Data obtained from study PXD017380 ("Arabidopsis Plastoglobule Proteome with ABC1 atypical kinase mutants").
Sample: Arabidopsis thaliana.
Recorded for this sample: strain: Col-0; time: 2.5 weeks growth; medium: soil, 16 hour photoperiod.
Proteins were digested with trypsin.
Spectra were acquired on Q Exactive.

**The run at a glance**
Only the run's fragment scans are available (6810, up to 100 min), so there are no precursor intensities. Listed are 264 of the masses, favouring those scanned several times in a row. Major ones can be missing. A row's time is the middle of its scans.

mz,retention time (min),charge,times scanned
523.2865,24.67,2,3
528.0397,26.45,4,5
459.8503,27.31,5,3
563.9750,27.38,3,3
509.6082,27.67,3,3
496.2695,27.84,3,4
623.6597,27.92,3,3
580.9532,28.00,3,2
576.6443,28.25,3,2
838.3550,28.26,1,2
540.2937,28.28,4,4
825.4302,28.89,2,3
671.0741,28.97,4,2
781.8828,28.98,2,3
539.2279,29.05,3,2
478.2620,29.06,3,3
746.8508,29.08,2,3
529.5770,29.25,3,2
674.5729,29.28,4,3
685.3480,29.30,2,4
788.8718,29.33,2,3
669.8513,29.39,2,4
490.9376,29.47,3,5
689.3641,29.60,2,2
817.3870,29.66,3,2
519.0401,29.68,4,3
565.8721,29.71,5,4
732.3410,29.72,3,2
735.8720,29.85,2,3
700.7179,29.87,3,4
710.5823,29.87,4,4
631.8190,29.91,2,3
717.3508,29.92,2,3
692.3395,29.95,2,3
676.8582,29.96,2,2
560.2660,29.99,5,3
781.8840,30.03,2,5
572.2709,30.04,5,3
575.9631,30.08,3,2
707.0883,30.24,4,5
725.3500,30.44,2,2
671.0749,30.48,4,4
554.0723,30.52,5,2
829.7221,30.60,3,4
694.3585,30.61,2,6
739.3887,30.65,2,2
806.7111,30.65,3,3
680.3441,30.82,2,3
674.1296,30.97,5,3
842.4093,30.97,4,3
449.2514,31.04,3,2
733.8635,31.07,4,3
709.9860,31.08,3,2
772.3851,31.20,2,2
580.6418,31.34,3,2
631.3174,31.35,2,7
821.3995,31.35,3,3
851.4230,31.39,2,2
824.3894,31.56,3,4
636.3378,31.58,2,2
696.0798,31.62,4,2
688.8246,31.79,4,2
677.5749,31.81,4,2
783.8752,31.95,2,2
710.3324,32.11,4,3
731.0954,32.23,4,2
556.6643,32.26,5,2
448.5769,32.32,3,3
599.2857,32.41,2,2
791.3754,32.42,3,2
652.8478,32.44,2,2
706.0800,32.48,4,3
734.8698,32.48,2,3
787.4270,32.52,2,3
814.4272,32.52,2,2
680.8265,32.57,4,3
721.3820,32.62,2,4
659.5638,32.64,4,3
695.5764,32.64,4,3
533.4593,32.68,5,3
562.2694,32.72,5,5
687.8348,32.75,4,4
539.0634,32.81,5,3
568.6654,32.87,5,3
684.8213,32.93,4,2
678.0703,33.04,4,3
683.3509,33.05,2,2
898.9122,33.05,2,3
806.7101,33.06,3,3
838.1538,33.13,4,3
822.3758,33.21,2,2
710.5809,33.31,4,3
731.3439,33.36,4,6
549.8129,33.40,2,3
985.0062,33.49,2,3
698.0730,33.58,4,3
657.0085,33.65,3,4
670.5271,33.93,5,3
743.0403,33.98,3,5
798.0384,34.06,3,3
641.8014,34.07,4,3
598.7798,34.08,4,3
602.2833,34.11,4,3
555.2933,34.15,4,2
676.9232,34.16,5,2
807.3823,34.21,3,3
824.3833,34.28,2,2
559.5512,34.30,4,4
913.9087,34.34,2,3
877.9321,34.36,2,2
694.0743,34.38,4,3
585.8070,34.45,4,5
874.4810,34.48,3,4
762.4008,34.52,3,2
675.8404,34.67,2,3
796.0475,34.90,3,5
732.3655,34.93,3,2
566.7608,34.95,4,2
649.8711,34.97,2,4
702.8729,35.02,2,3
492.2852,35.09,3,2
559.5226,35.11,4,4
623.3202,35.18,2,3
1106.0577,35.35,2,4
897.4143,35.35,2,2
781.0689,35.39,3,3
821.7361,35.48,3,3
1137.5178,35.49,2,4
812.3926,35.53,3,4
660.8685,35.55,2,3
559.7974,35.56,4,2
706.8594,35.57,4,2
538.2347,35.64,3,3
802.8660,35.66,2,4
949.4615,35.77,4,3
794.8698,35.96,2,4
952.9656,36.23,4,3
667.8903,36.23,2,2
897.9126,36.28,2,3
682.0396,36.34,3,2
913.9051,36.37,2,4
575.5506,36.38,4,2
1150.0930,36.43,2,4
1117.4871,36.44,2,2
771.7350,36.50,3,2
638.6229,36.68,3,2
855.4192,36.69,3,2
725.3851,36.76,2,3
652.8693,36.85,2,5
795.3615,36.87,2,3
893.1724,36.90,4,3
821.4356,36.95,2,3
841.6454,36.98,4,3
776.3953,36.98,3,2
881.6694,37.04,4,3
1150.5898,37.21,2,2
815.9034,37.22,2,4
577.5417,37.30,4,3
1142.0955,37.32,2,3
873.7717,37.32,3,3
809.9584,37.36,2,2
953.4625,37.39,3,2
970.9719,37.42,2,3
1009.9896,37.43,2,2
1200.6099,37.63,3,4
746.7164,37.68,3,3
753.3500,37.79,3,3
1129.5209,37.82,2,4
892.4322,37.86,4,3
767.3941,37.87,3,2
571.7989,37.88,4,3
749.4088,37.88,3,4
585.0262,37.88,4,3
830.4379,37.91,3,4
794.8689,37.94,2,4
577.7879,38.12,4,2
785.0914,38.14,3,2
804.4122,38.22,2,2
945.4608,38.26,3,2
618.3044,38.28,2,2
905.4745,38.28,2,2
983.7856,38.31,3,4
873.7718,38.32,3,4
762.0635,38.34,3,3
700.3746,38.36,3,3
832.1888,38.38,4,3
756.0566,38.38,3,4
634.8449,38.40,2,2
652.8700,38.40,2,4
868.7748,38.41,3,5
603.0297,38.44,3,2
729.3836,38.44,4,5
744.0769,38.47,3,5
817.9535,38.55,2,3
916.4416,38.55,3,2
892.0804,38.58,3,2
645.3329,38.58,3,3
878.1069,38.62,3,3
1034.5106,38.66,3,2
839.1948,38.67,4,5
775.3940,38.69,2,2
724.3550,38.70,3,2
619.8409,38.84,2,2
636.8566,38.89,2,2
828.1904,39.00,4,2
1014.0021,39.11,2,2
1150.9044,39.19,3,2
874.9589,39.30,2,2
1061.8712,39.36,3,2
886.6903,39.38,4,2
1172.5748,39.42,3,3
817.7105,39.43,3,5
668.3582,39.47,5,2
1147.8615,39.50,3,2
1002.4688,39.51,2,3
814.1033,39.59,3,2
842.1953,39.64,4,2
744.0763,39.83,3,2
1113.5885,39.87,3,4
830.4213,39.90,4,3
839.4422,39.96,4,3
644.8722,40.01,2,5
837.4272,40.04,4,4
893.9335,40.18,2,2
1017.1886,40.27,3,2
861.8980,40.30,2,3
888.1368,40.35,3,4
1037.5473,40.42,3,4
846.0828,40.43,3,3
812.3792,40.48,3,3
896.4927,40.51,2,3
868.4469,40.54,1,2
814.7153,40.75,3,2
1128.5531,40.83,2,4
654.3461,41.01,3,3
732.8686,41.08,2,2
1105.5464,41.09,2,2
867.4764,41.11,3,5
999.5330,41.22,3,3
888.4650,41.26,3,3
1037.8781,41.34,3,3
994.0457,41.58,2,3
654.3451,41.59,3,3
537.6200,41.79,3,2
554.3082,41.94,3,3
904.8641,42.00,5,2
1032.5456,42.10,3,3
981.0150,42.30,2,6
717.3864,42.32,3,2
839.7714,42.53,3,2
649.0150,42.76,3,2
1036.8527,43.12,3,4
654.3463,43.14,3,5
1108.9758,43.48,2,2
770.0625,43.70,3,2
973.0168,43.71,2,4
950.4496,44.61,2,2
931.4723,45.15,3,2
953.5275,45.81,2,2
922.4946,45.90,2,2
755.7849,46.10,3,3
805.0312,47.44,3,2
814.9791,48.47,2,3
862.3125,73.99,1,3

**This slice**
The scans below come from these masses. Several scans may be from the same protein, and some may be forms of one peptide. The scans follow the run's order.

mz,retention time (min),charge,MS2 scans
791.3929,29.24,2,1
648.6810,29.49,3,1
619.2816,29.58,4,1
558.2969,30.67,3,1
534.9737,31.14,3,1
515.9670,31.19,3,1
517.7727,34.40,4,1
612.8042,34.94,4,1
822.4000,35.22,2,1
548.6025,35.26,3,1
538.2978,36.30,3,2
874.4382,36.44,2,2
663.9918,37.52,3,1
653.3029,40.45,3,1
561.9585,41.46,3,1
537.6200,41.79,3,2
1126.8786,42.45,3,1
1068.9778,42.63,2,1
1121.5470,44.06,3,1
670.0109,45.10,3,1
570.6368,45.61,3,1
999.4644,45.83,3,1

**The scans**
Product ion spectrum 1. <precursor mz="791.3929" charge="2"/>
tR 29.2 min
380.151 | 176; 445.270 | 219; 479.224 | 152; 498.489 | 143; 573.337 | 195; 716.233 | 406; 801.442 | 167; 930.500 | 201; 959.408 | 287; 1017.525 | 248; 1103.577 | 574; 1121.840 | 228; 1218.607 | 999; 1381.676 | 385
Ion assignments: 445.270 [y(4)] | 573.337 [y(5)] | 801.442 [y(7)] | 1103.577 [y(10)] | 1218.607 [y(11)] | 1381.676 [y(12)]
Candidates, best first:
#1 VTYDSSQEVQNAIK | high, 90%

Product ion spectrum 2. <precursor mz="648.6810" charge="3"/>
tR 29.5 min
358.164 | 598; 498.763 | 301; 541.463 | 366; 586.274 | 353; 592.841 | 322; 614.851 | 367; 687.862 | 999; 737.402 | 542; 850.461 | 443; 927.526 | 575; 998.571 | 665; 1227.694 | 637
Ion assignments: 927.526 [y(9)] | 998.571 [y(10)] | 1227.694 [y(12)] | 687.862 [y(13)++] | 737.402 [y(14)++] | 358.164 [b(3)]
Candidates, best first:
#1 DIELVM[Oxidation]TQAGVSRPNAVK | high, 90%

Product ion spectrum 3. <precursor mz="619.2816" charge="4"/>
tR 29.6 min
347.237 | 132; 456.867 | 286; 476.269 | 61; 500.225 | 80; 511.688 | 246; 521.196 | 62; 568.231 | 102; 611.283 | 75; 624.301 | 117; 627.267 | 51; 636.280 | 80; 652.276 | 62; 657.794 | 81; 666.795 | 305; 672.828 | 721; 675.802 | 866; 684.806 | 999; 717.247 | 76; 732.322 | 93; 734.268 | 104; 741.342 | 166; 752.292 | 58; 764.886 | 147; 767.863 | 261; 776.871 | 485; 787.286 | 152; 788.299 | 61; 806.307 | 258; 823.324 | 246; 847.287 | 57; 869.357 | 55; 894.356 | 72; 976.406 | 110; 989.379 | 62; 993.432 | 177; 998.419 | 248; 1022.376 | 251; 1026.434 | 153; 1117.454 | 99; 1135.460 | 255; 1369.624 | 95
Ion assignments: 347.237 [y(3)] | 500.225 [y(4)] | 636.280 [y(12)++] | 684.806 [y(13)++] | 456.867 [y(13)+++] | 741.342 [y(14)++] | 776.871 [y(15)++] | 752.292 [b(8)] | 823.324 [b(9)] | 993.432 [b(11)] | 627.267 [y(12)-H2O++] | 675.802 [y(13)-H2O++] | 767.863 [y(15)-H2O++] | 734.268 [b(8)-H2O] | 806.307 [b(9)-NH3] | 976.406 [b(11)-NH3]
Candidates, best first:
#1 GGSTGYDNAVALPAGGRGDEEELSK with an aluminium ion in place of three protons (+23.958 Da); the site is not settled | low, 40%

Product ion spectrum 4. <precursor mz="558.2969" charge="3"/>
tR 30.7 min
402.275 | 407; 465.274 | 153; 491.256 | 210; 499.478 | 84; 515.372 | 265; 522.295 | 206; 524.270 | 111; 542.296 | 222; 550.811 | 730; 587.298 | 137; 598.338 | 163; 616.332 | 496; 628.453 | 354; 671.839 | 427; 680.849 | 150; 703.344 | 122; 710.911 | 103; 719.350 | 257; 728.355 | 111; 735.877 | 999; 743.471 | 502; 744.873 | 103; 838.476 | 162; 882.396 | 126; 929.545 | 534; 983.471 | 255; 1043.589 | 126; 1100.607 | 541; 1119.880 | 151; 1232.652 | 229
Ion assignments: 402.275 [y(3)] | 515.372 [y(4)] | 628.453 [y(5)] | 743.471 [y(6)] | 929.545 [y(8)] | 465.274 [y(8)++] | 1043.589 [y(9)] | 522.295 [y(9)++] | 1100.607 [y(10)] | 550.811 [y(10)++] | 616.332 [y(11)++] | 680.849 [y(12)++] | 744.873 [y(13)++] | 542.296 [y(10)-NH3++] | 671.839 [y(12)-H2O++] | 735.877 [y(13)-H2O++]
Candidates, best first:
#1 ALQEMGNGEDLLVKR | very high, 99%

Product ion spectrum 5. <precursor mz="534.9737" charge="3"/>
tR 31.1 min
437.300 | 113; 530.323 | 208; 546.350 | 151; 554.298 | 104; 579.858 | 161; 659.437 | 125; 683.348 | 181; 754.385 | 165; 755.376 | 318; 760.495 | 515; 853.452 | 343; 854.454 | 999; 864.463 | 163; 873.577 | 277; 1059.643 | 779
Ion assignments: 659.437 [y(5)] | 760.495 [y(6)] | 873.577 [y(7)] | 437.300 [y(7)++] | 1059.643 [y(9)] | 530.323 [y(9)++] | 579.858 [y(10)++]
Candidates, best first:
#1 NTAASVGEITLK[Carbamidomethyl]ITK | very low, 35%

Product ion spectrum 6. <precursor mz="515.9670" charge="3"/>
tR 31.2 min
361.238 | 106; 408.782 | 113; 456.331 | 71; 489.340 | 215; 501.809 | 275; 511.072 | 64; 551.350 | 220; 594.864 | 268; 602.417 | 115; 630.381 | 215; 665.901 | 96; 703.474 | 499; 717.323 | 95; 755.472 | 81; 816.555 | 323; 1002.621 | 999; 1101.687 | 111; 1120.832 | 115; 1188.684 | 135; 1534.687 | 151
Ion assignments: 489.340 [y(4)] | 602.417 [y(5)] | 703.474 [y(6)] | 816.555 [y(7)] | 408.782 [y(7)++] | 1002.621 [y(9)] | 501.809 [y(9)++] | 1101.687 [y(10)] | 551.350 [y(10)++] | 594.864 [y(11)++] | 630.381 [y(12)++] | 665.901 [y(13)++]
Candidates, best first:
#1 NTAASVGEITLKITK | very high, 99%

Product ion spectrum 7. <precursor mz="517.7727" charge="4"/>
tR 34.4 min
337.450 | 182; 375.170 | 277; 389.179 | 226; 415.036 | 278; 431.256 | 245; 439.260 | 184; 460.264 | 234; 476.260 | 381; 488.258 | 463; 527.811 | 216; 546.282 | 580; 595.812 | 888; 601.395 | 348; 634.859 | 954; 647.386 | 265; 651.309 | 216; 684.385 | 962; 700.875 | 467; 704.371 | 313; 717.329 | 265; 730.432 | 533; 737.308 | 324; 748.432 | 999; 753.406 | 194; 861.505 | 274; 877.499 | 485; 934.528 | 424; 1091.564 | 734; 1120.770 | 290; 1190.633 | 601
Ion assignments: 748.432 [y(6)] | 861.505 [y(7)] | 431.256 [y(7)++] | 1091.564 [y(9)] | 546.282 [y(9)++] | 1190.633 [y(10)] | 595.812 [y(10)++] | 375.170 [b(4)] | 488.258 [b(5)] | 651.309 [b(6)] | 700.875 [y(12)-NH3++]
Candidates, best first:
#1 AVGM[Oxidation]LYQVVDDITEDKKK | high, 90%

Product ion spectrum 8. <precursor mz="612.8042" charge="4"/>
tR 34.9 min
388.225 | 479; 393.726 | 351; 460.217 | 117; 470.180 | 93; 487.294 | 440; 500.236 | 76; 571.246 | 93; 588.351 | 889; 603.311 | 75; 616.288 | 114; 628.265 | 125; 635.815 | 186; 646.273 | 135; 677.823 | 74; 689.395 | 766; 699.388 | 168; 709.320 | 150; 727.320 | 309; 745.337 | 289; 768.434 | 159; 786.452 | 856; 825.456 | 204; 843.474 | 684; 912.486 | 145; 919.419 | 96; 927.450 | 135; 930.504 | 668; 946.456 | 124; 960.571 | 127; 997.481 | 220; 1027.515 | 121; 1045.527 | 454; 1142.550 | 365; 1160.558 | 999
Ion assignments: nothing assigned
Candidates, best first: no peptide assigned
Some peaks fit a peptide that may have been co-isolated: GTSDVEGVVTLTQDDSGPTTVNVR/4 at m/z 612.55, with 588.351 [y(5)] | 689.395 [y(6)] | 745.337 [b(8)] | 786.452 [y(7)] | 843.474 [y(8)] | 930.504 [y(9)] | 1045.527 [y(10)] | 1160.558 [y(11)]

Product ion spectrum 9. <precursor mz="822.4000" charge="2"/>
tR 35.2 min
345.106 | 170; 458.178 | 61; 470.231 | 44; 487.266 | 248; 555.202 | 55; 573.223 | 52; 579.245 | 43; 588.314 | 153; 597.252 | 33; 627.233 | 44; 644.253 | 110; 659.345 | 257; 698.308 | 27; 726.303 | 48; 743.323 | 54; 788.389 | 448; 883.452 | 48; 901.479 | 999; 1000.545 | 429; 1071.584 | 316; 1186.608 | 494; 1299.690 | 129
Ion assignments: 487.266 [y(4)] | 588.314 [y(5)] | 659.345 [y(6)] | 788.389 [y(7)] | 901.479 [y(8)] | 1000.545 [y(9)] | 1071.584 [y(10)] | 1186.608 [y(11)] | 1299.690 [y(12)] | 345.106 [b(3)] | 573.223 [b(5)] | 644.253 [b(6)] | 743.323 [b(7)] | 470.231 [y(4)-NH3] | 883.452 [y(8)-H2O] | 555.202 [b(5)-H2O] | 627.233 [b(6)-NH3] | 726.303 [b(7)-NH3]
Candidates, best first:
#1 NDDLDAVLEATPQSR | very high, 99%

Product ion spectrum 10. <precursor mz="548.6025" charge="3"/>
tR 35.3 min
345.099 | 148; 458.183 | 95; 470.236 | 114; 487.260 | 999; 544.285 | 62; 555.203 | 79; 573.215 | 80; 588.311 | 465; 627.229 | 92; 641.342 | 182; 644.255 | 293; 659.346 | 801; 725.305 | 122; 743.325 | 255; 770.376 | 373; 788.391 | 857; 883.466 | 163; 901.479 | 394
The same neutral mass as scan 9, in a different charge state and at about the same time. Recurring here: that scan's b(5), b(6), b(7), y(4), y(5), y(6), y(7) and y(8).
Ion assignments: 487.260 [y(4)] | 588.311 [y(5)] | 659.346 [y(6)] | 788.391 [y(7)] | 901.479 [y(8)] | 345.099 [b(3)] | 458.183 [b(4)] | 573.215 [b(5)] | 644.255 [b(6)] | 743.325 [b(7)] | 470.236 [y(4)-NH3] | 641.342 [y(6)-H2O] | 770.376 [y(7)-H2O] | 883.466 [y(8)-H2O] | 555.203 [b(5)-H2O] | 627.229 [b(6)-NH3] | 725.305 [b(7)-H2O]
Candidates, best first:
#1 NDDLDAVLEATPQSR | very high, 99%

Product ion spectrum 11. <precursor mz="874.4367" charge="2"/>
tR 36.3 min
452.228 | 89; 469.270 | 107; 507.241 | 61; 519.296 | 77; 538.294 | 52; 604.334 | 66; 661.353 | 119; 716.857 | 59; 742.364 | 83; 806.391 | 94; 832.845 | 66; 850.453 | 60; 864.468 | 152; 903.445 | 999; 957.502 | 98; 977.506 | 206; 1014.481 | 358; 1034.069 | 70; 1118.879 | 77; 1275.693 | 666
Ion assignments: nothing assigned
Candidates, best first: no peptide assigned

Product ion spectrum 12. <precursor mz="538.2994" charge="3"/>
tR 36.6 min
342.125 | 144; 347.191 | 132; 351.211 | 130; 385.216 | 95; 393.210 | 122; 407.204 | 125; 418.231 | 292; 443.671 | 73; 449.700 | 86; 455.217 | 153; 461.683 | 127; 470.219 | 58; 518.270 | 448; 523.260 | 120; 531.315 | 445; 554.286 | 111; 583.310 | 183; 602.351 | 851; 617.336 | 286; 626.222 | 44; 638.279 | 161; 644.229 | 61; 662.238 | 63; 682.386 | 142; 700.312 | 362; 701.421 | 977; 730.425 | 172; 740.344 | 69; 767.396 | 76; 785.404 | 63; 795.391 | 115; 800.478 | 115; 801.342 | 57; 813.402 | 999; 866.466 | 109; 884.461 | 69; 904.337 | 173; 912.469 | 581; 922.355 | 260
Ion assignments: 347.191 [y(3)] | 418.231 [y(4)] | 531.315 [y(5)] | 602.351 [y(6)] | 701.421 [y(7)] | 351.211 [y(7)++] | 800.478 [y(8)] | 700.312 [b(6)] | 813.402 [b(7)] | 407.204 [b(7)++] | 912.469 [b(8)] | 795.391 [b(7)-H2O] | 785.404 [a(7)] | 455.217 [internal PEDL] | 554.286 [internal PEDLV]
Candidates, best first:
#1 TEKPEDLVVALAEAK | very high, 99%

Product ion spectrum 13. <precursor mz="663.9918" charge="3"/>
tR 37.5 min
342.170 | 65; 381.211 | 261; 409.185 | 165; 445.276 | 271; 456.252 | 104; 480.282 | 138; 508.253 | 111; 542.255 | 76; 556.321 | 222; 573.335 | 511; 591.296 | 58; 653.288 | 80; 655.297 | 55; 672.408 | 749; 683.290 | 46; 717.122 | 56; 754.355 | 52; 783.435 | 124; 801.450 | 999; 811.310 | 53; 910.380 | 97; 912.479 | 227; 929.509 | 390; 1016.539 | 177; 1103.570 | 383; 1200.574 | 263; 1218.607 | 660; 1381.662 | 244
Compared with scan 1, the neutral mass is about 408.18 Da heavier. Recurring here: that scan's y(4), y(5), y(7), y(10), y(11) and y(12).
Ion assignments: 445.276 [y(4)] | 573.335 [y(5)] | 672.408 [y(6)] | 801.450 [y(7)] | 929.509 [y(8)] | 1016.539 [y(9)] | 1103.570 [y(10)] | 1218.607 [y(11)] | 1381.662 [y(12)] | 409.185 [b(4)] | 508.253 [b(5)] | 783.435 [y(7)-H2O] | 912.479 [y(8)-NH3] | 456.252 [y(8)-H2O++] | 1200.574 [y(11)-H2O] | 591.296 [b(6)-H2O] | 754.355 [b(7)-H2O]
Candidates, best first:
#1 GFGFVTYDSSQEVQNAIK | very high, 99%

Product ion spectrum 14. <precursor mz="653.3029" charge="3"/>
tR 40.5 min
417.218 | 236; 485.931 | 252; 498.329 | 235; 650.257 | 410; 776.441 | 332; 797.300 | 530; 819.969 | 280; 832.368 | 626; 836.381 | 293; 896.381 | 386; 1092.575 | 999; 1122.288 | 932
Ion assignments: 650.257 [y(6)] | 797.300 [y(7)] | 896.381 [y(8)] | 832.368 [y(8)-CH4SO] | 417.218 [internal LVM[Oxidation]G]
Candidates, best first:
#1 TC[Carbamidomethyl]NDVVFLLVM[Oxidation]GDESDK | low, 60%

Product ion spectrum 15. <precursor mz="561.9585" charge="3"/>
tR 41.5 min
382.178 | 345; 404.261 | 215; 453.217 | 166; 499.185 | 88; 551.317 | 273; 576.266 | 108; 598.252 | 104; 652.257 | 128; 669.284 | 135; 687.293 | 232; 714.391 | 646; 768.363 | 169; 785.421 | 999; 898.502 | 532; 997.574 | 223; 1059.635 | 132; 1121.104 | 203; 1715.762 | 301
Ion assignments: 551.317 [y(5)] | 714.391 [y(6)] | 785.421 [y(7)] | 898.502 [y(8)] | 997.574 [y(9)] | 687.293 [b(7)] | 669.284 [b(7)-H2O] | 768.363 [b(8)-H2O] | 382.178 [internal AYF] | 453.217 [internal AYFA]
Candidates, best first:
#1 GLGDTDQVLAYFAVSK | high, 90%

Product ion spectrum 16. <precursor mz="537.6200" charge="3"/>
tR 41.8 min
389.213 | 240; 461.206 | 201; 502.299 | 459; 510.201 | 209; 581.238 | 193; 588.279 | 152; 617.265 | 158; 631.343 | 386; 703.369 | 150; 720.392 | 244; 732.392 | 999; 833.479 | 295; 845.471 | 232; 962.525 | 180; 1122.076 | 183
Ion assignments: 389.213 [y(3)] | 502.299 [y(4)] | 631.343 [y(5)] | 732.392 [y(6)] | 845.471 [y(7)]
Candidates, best first:
#1 TYWTTLITEINQK | high, 90%

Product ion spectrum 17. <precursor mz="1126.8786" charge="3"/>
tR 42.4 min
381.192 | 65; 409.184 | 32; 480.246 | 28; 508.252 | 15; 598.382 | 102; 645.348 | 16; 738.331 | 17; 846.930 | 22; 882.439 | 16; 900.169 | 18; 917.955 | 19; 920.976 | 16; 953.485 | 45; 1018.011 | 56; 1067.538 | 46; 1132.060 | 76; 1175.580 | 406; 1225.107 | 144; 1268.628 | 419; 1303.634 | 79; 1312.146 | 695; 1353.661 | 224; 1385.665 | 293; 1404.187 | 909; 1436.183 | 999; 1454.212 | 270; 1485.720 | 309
Ion assignments: 598.382 [y(5)] | 846.930 [y(14)++] | 882.439 [y(15)++] | 917.955 [y(16)++] | 953.485 [y(17)++] | 1018.011 [y(18)++] | 1067.538 [y(19)++] | 1132.060 [y(20)++] | 1175.580 [y(21)++] | 1225.107 [y(22)++] | 1268.628 [y(23)++] | 1312.146 [y(24)++] | 1385.665 [y(25)++] | 1436.183 [y(26)++] | 1485.720 [y(27)++] | 409.184 [b(4)] | 508.252 [b(5)] | 1303.634 [y(24)-NH3++] | 1353.661 [y(25)-CH4SO++] | 1404.187 [y(26)-CH4SO++] | 738.331 [b(7)-H2O] | 381.192 [a(4)]
Candidates, best first:
#1 GFGFVTM[Oxidation]SSVSEVEAAAQQFNGYELDGRPLR | very high, 99%

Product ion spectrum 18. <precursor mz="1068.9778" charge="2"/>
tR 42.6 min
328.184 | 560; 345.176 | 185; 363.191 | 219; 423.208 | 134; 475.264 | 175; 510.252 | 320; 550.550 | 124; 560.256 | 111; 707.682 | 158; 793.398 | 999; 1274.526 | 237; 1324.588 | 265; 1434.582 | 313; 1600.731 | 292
Ion assignments: 363.191 [y(3)] | 510.252 [y(4)] | 793.398 [y(6)] | 328.184 [b(3)] | 475.264 [b(4)] | 345.176 [y(3)-H2O] | 423.208 [internal FFQ] | 560.256 [internal EPWF]
Candidates, best first:
#1 DLVFFQNGM[Oxidation]M[Oxidation]EPWFESK | high, 90%

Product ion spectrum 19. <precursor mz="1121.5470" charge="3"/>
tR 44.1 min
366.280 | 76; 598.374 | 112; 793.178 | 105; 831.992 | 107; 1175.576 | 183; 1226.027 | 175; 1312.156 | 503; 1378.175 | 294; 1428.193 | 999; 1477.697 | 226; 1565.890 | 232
Against scan 17, this peptide measures about 15.99 Da lighter. Shared peaks include that scan's y(5), y(21)++ and y(24)++. Moved by the same mass, divided by the ion's charge: scan 17's y(26)++ to 1428.193, y(27)++ to 1477.697.
Ion assignments: 598.374 [y(5)] | 1175.576 [y(21)++] | 1312.156 [y(24)++] | 1428.193 [y(26)++] | 1477.697 [y(27)++]
Candidates, best first:
#1 GFGFVTMSSVSEVEAAAQQFNGYELDGRPLR | low, 60%

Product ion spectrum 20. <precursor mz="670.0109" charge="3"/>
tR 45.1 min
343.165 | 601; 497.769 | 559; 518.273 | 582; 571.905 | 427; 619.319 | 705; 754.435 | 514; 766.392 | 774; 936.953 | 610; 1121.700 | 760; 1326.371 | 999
Ion assignments: 518.273 [y(5)] | 619.319 [y(6)] | 766.392 [y(7)]
Candidates, best first:
#1 EDIGEILGDVSIFTASGQR isolated at M+1 | low, 60%

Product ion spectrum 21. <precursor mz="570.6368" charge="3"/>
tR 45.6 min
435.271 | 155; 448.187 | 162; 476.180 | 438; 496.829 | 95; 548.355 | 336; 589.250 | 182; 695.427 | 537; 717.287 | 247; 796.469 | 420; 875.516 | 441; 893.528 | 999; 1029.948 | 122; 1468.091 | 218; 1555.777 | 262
Ion assignments: 435.271 [y(3)] | 548.355 [y(4)] | 695.427 [y(5)] | 796.469 [y(6)] | 893.528 [y(7)] | 476.180 [b(4)] | 875.516 [y(7)-H2O] | 448.187 [a(4)]
Candidates, best first:
#1 DM[Oxidation]NVIEVPTFLFIR | high, 90%

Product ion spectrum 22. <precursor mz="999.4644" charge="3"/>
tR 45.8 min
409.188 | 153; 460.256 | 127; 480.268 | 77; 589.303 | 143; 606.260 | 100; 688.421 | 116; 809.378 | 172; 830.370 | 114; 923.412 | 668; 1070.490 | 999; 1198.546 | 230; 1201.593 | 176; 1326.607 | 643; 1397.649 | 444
Ion assignments: 460.256 [y(4)] | 589.303 [y(5)] | 809.378 [y(7)] | 923.412 [y(8)] | 1070.490 [y(9)] | 1198.546 [y(10)] | 1326.607 [y(11)] | 1397.649 [y(12)] | 409.188 [b(4)]
Candidates, best first:
#1 GFGFVTMSSVSEVEAAAQQFNGYELDGR | high, 90%

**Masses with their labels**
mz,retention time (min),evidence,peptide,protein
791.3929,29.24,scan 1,VTYDSSQEVQNAIK,CP29B
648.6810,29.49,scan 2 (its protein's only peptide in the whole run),DIELVM[Oxidation]TQAGVSRPNAVK,At3g12390 (rests on one peptide)
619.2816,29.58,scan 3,GGSTGYDNAVALPAGGRGDEEELSK + an aluminium ion in place of three protons (+23.958 Da) (site open) (only a guess),"PSBO2, if the peptide is right"
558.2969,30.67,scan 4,ALQEMGNGEDLLVKR,Nuclear protein (A0A178WL48)
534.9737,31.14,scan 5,NTAASVGEITLK[Carbamidomethyl]ITK (only a guess),"PSBO2, if the peptide is right"
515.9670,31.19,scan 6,NTAASVGEITLKITK,PSBO2
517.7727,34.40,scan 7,AVGM[Oxidation]LYQVVDDITEDKKK,GGR
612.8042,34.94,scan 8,unassigned,-
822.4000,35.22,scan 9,NDDLDAVLEATPQSR,Nuclear protein (A0A178WL48)
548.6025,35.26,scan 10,NDDLDAVLEATPQSR,Nuclear protein (A0A178WL48)
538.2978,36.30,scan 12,TEKPEDLVVALAEAK,Maf-like protein (A0A1P8BDL4)
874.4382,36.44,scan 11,unassigned,-
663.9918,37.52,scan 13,GFGFVTYDSSQEVQNAIK,CP29B
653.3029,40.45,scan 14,TC[Carbamidomethyl]NDVVFLLVM[Oxidation]GDESDK (uncertain),"CDSP32, if the peptide is right"
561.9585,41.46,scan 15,GLGDTDQVLAYFAVSK,Nuclear protein (A0A178WL48)
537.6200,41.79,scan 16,TYWTTLITEINQK,GGR
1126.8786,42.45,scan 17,GFGFVTM[Oxidation]SSVSEVEAAAQQFNGYELDGRPLR,CP29B
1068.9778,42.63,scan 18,DLVFFQNGM[Oxidation]M[Oxidation]EPWFESK,Nuclear protein (A0A178WL48)
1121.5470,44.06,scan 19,GFGFVTMSSVSEVEAAAQQFNGYELDGRPLR (uncertain),"CP29B, if the peptide is right"
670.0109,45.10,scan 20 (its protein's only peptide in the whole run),EDIGEILGDVSIFTASGQR isolated at M+1 (uncertain),"Thioredoxin superfamily protein (Q8L5Y8), if the peptide is right (rests on one peptide)"
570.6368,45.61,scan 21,DM[Oxidation]NVIEVPTFLFIR,CDSP32
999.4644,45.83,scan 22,GFGFVTMSSVSEVEAAAQQFNGYELDGR,CP29B

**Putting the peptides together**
- Scans 1, 13, 17 and 22: 4 peptides of RNA-binding protein CP29B, chloroplastic (CP29B, Q9ZUU4). These scans cover residues 133-163 and 246-263 of its 289 residues. Scan 19 may belong here too.
- Scans 4, 9, 10, 15 and 18: 4 peptides of Nuclear protein (At1g16080, A0A178WL48). These scans cover residues 68-82, 100-114 and 117-149 of its 313 residues.
- Scans 7 and 16: 2 peptides of Heterodimeric geranylgeranyl pyrophosphate synthase small subunit, chloroplastic (GGR, Q39108). These scans cover residues 49-61 and 252-269 of its 326 residues.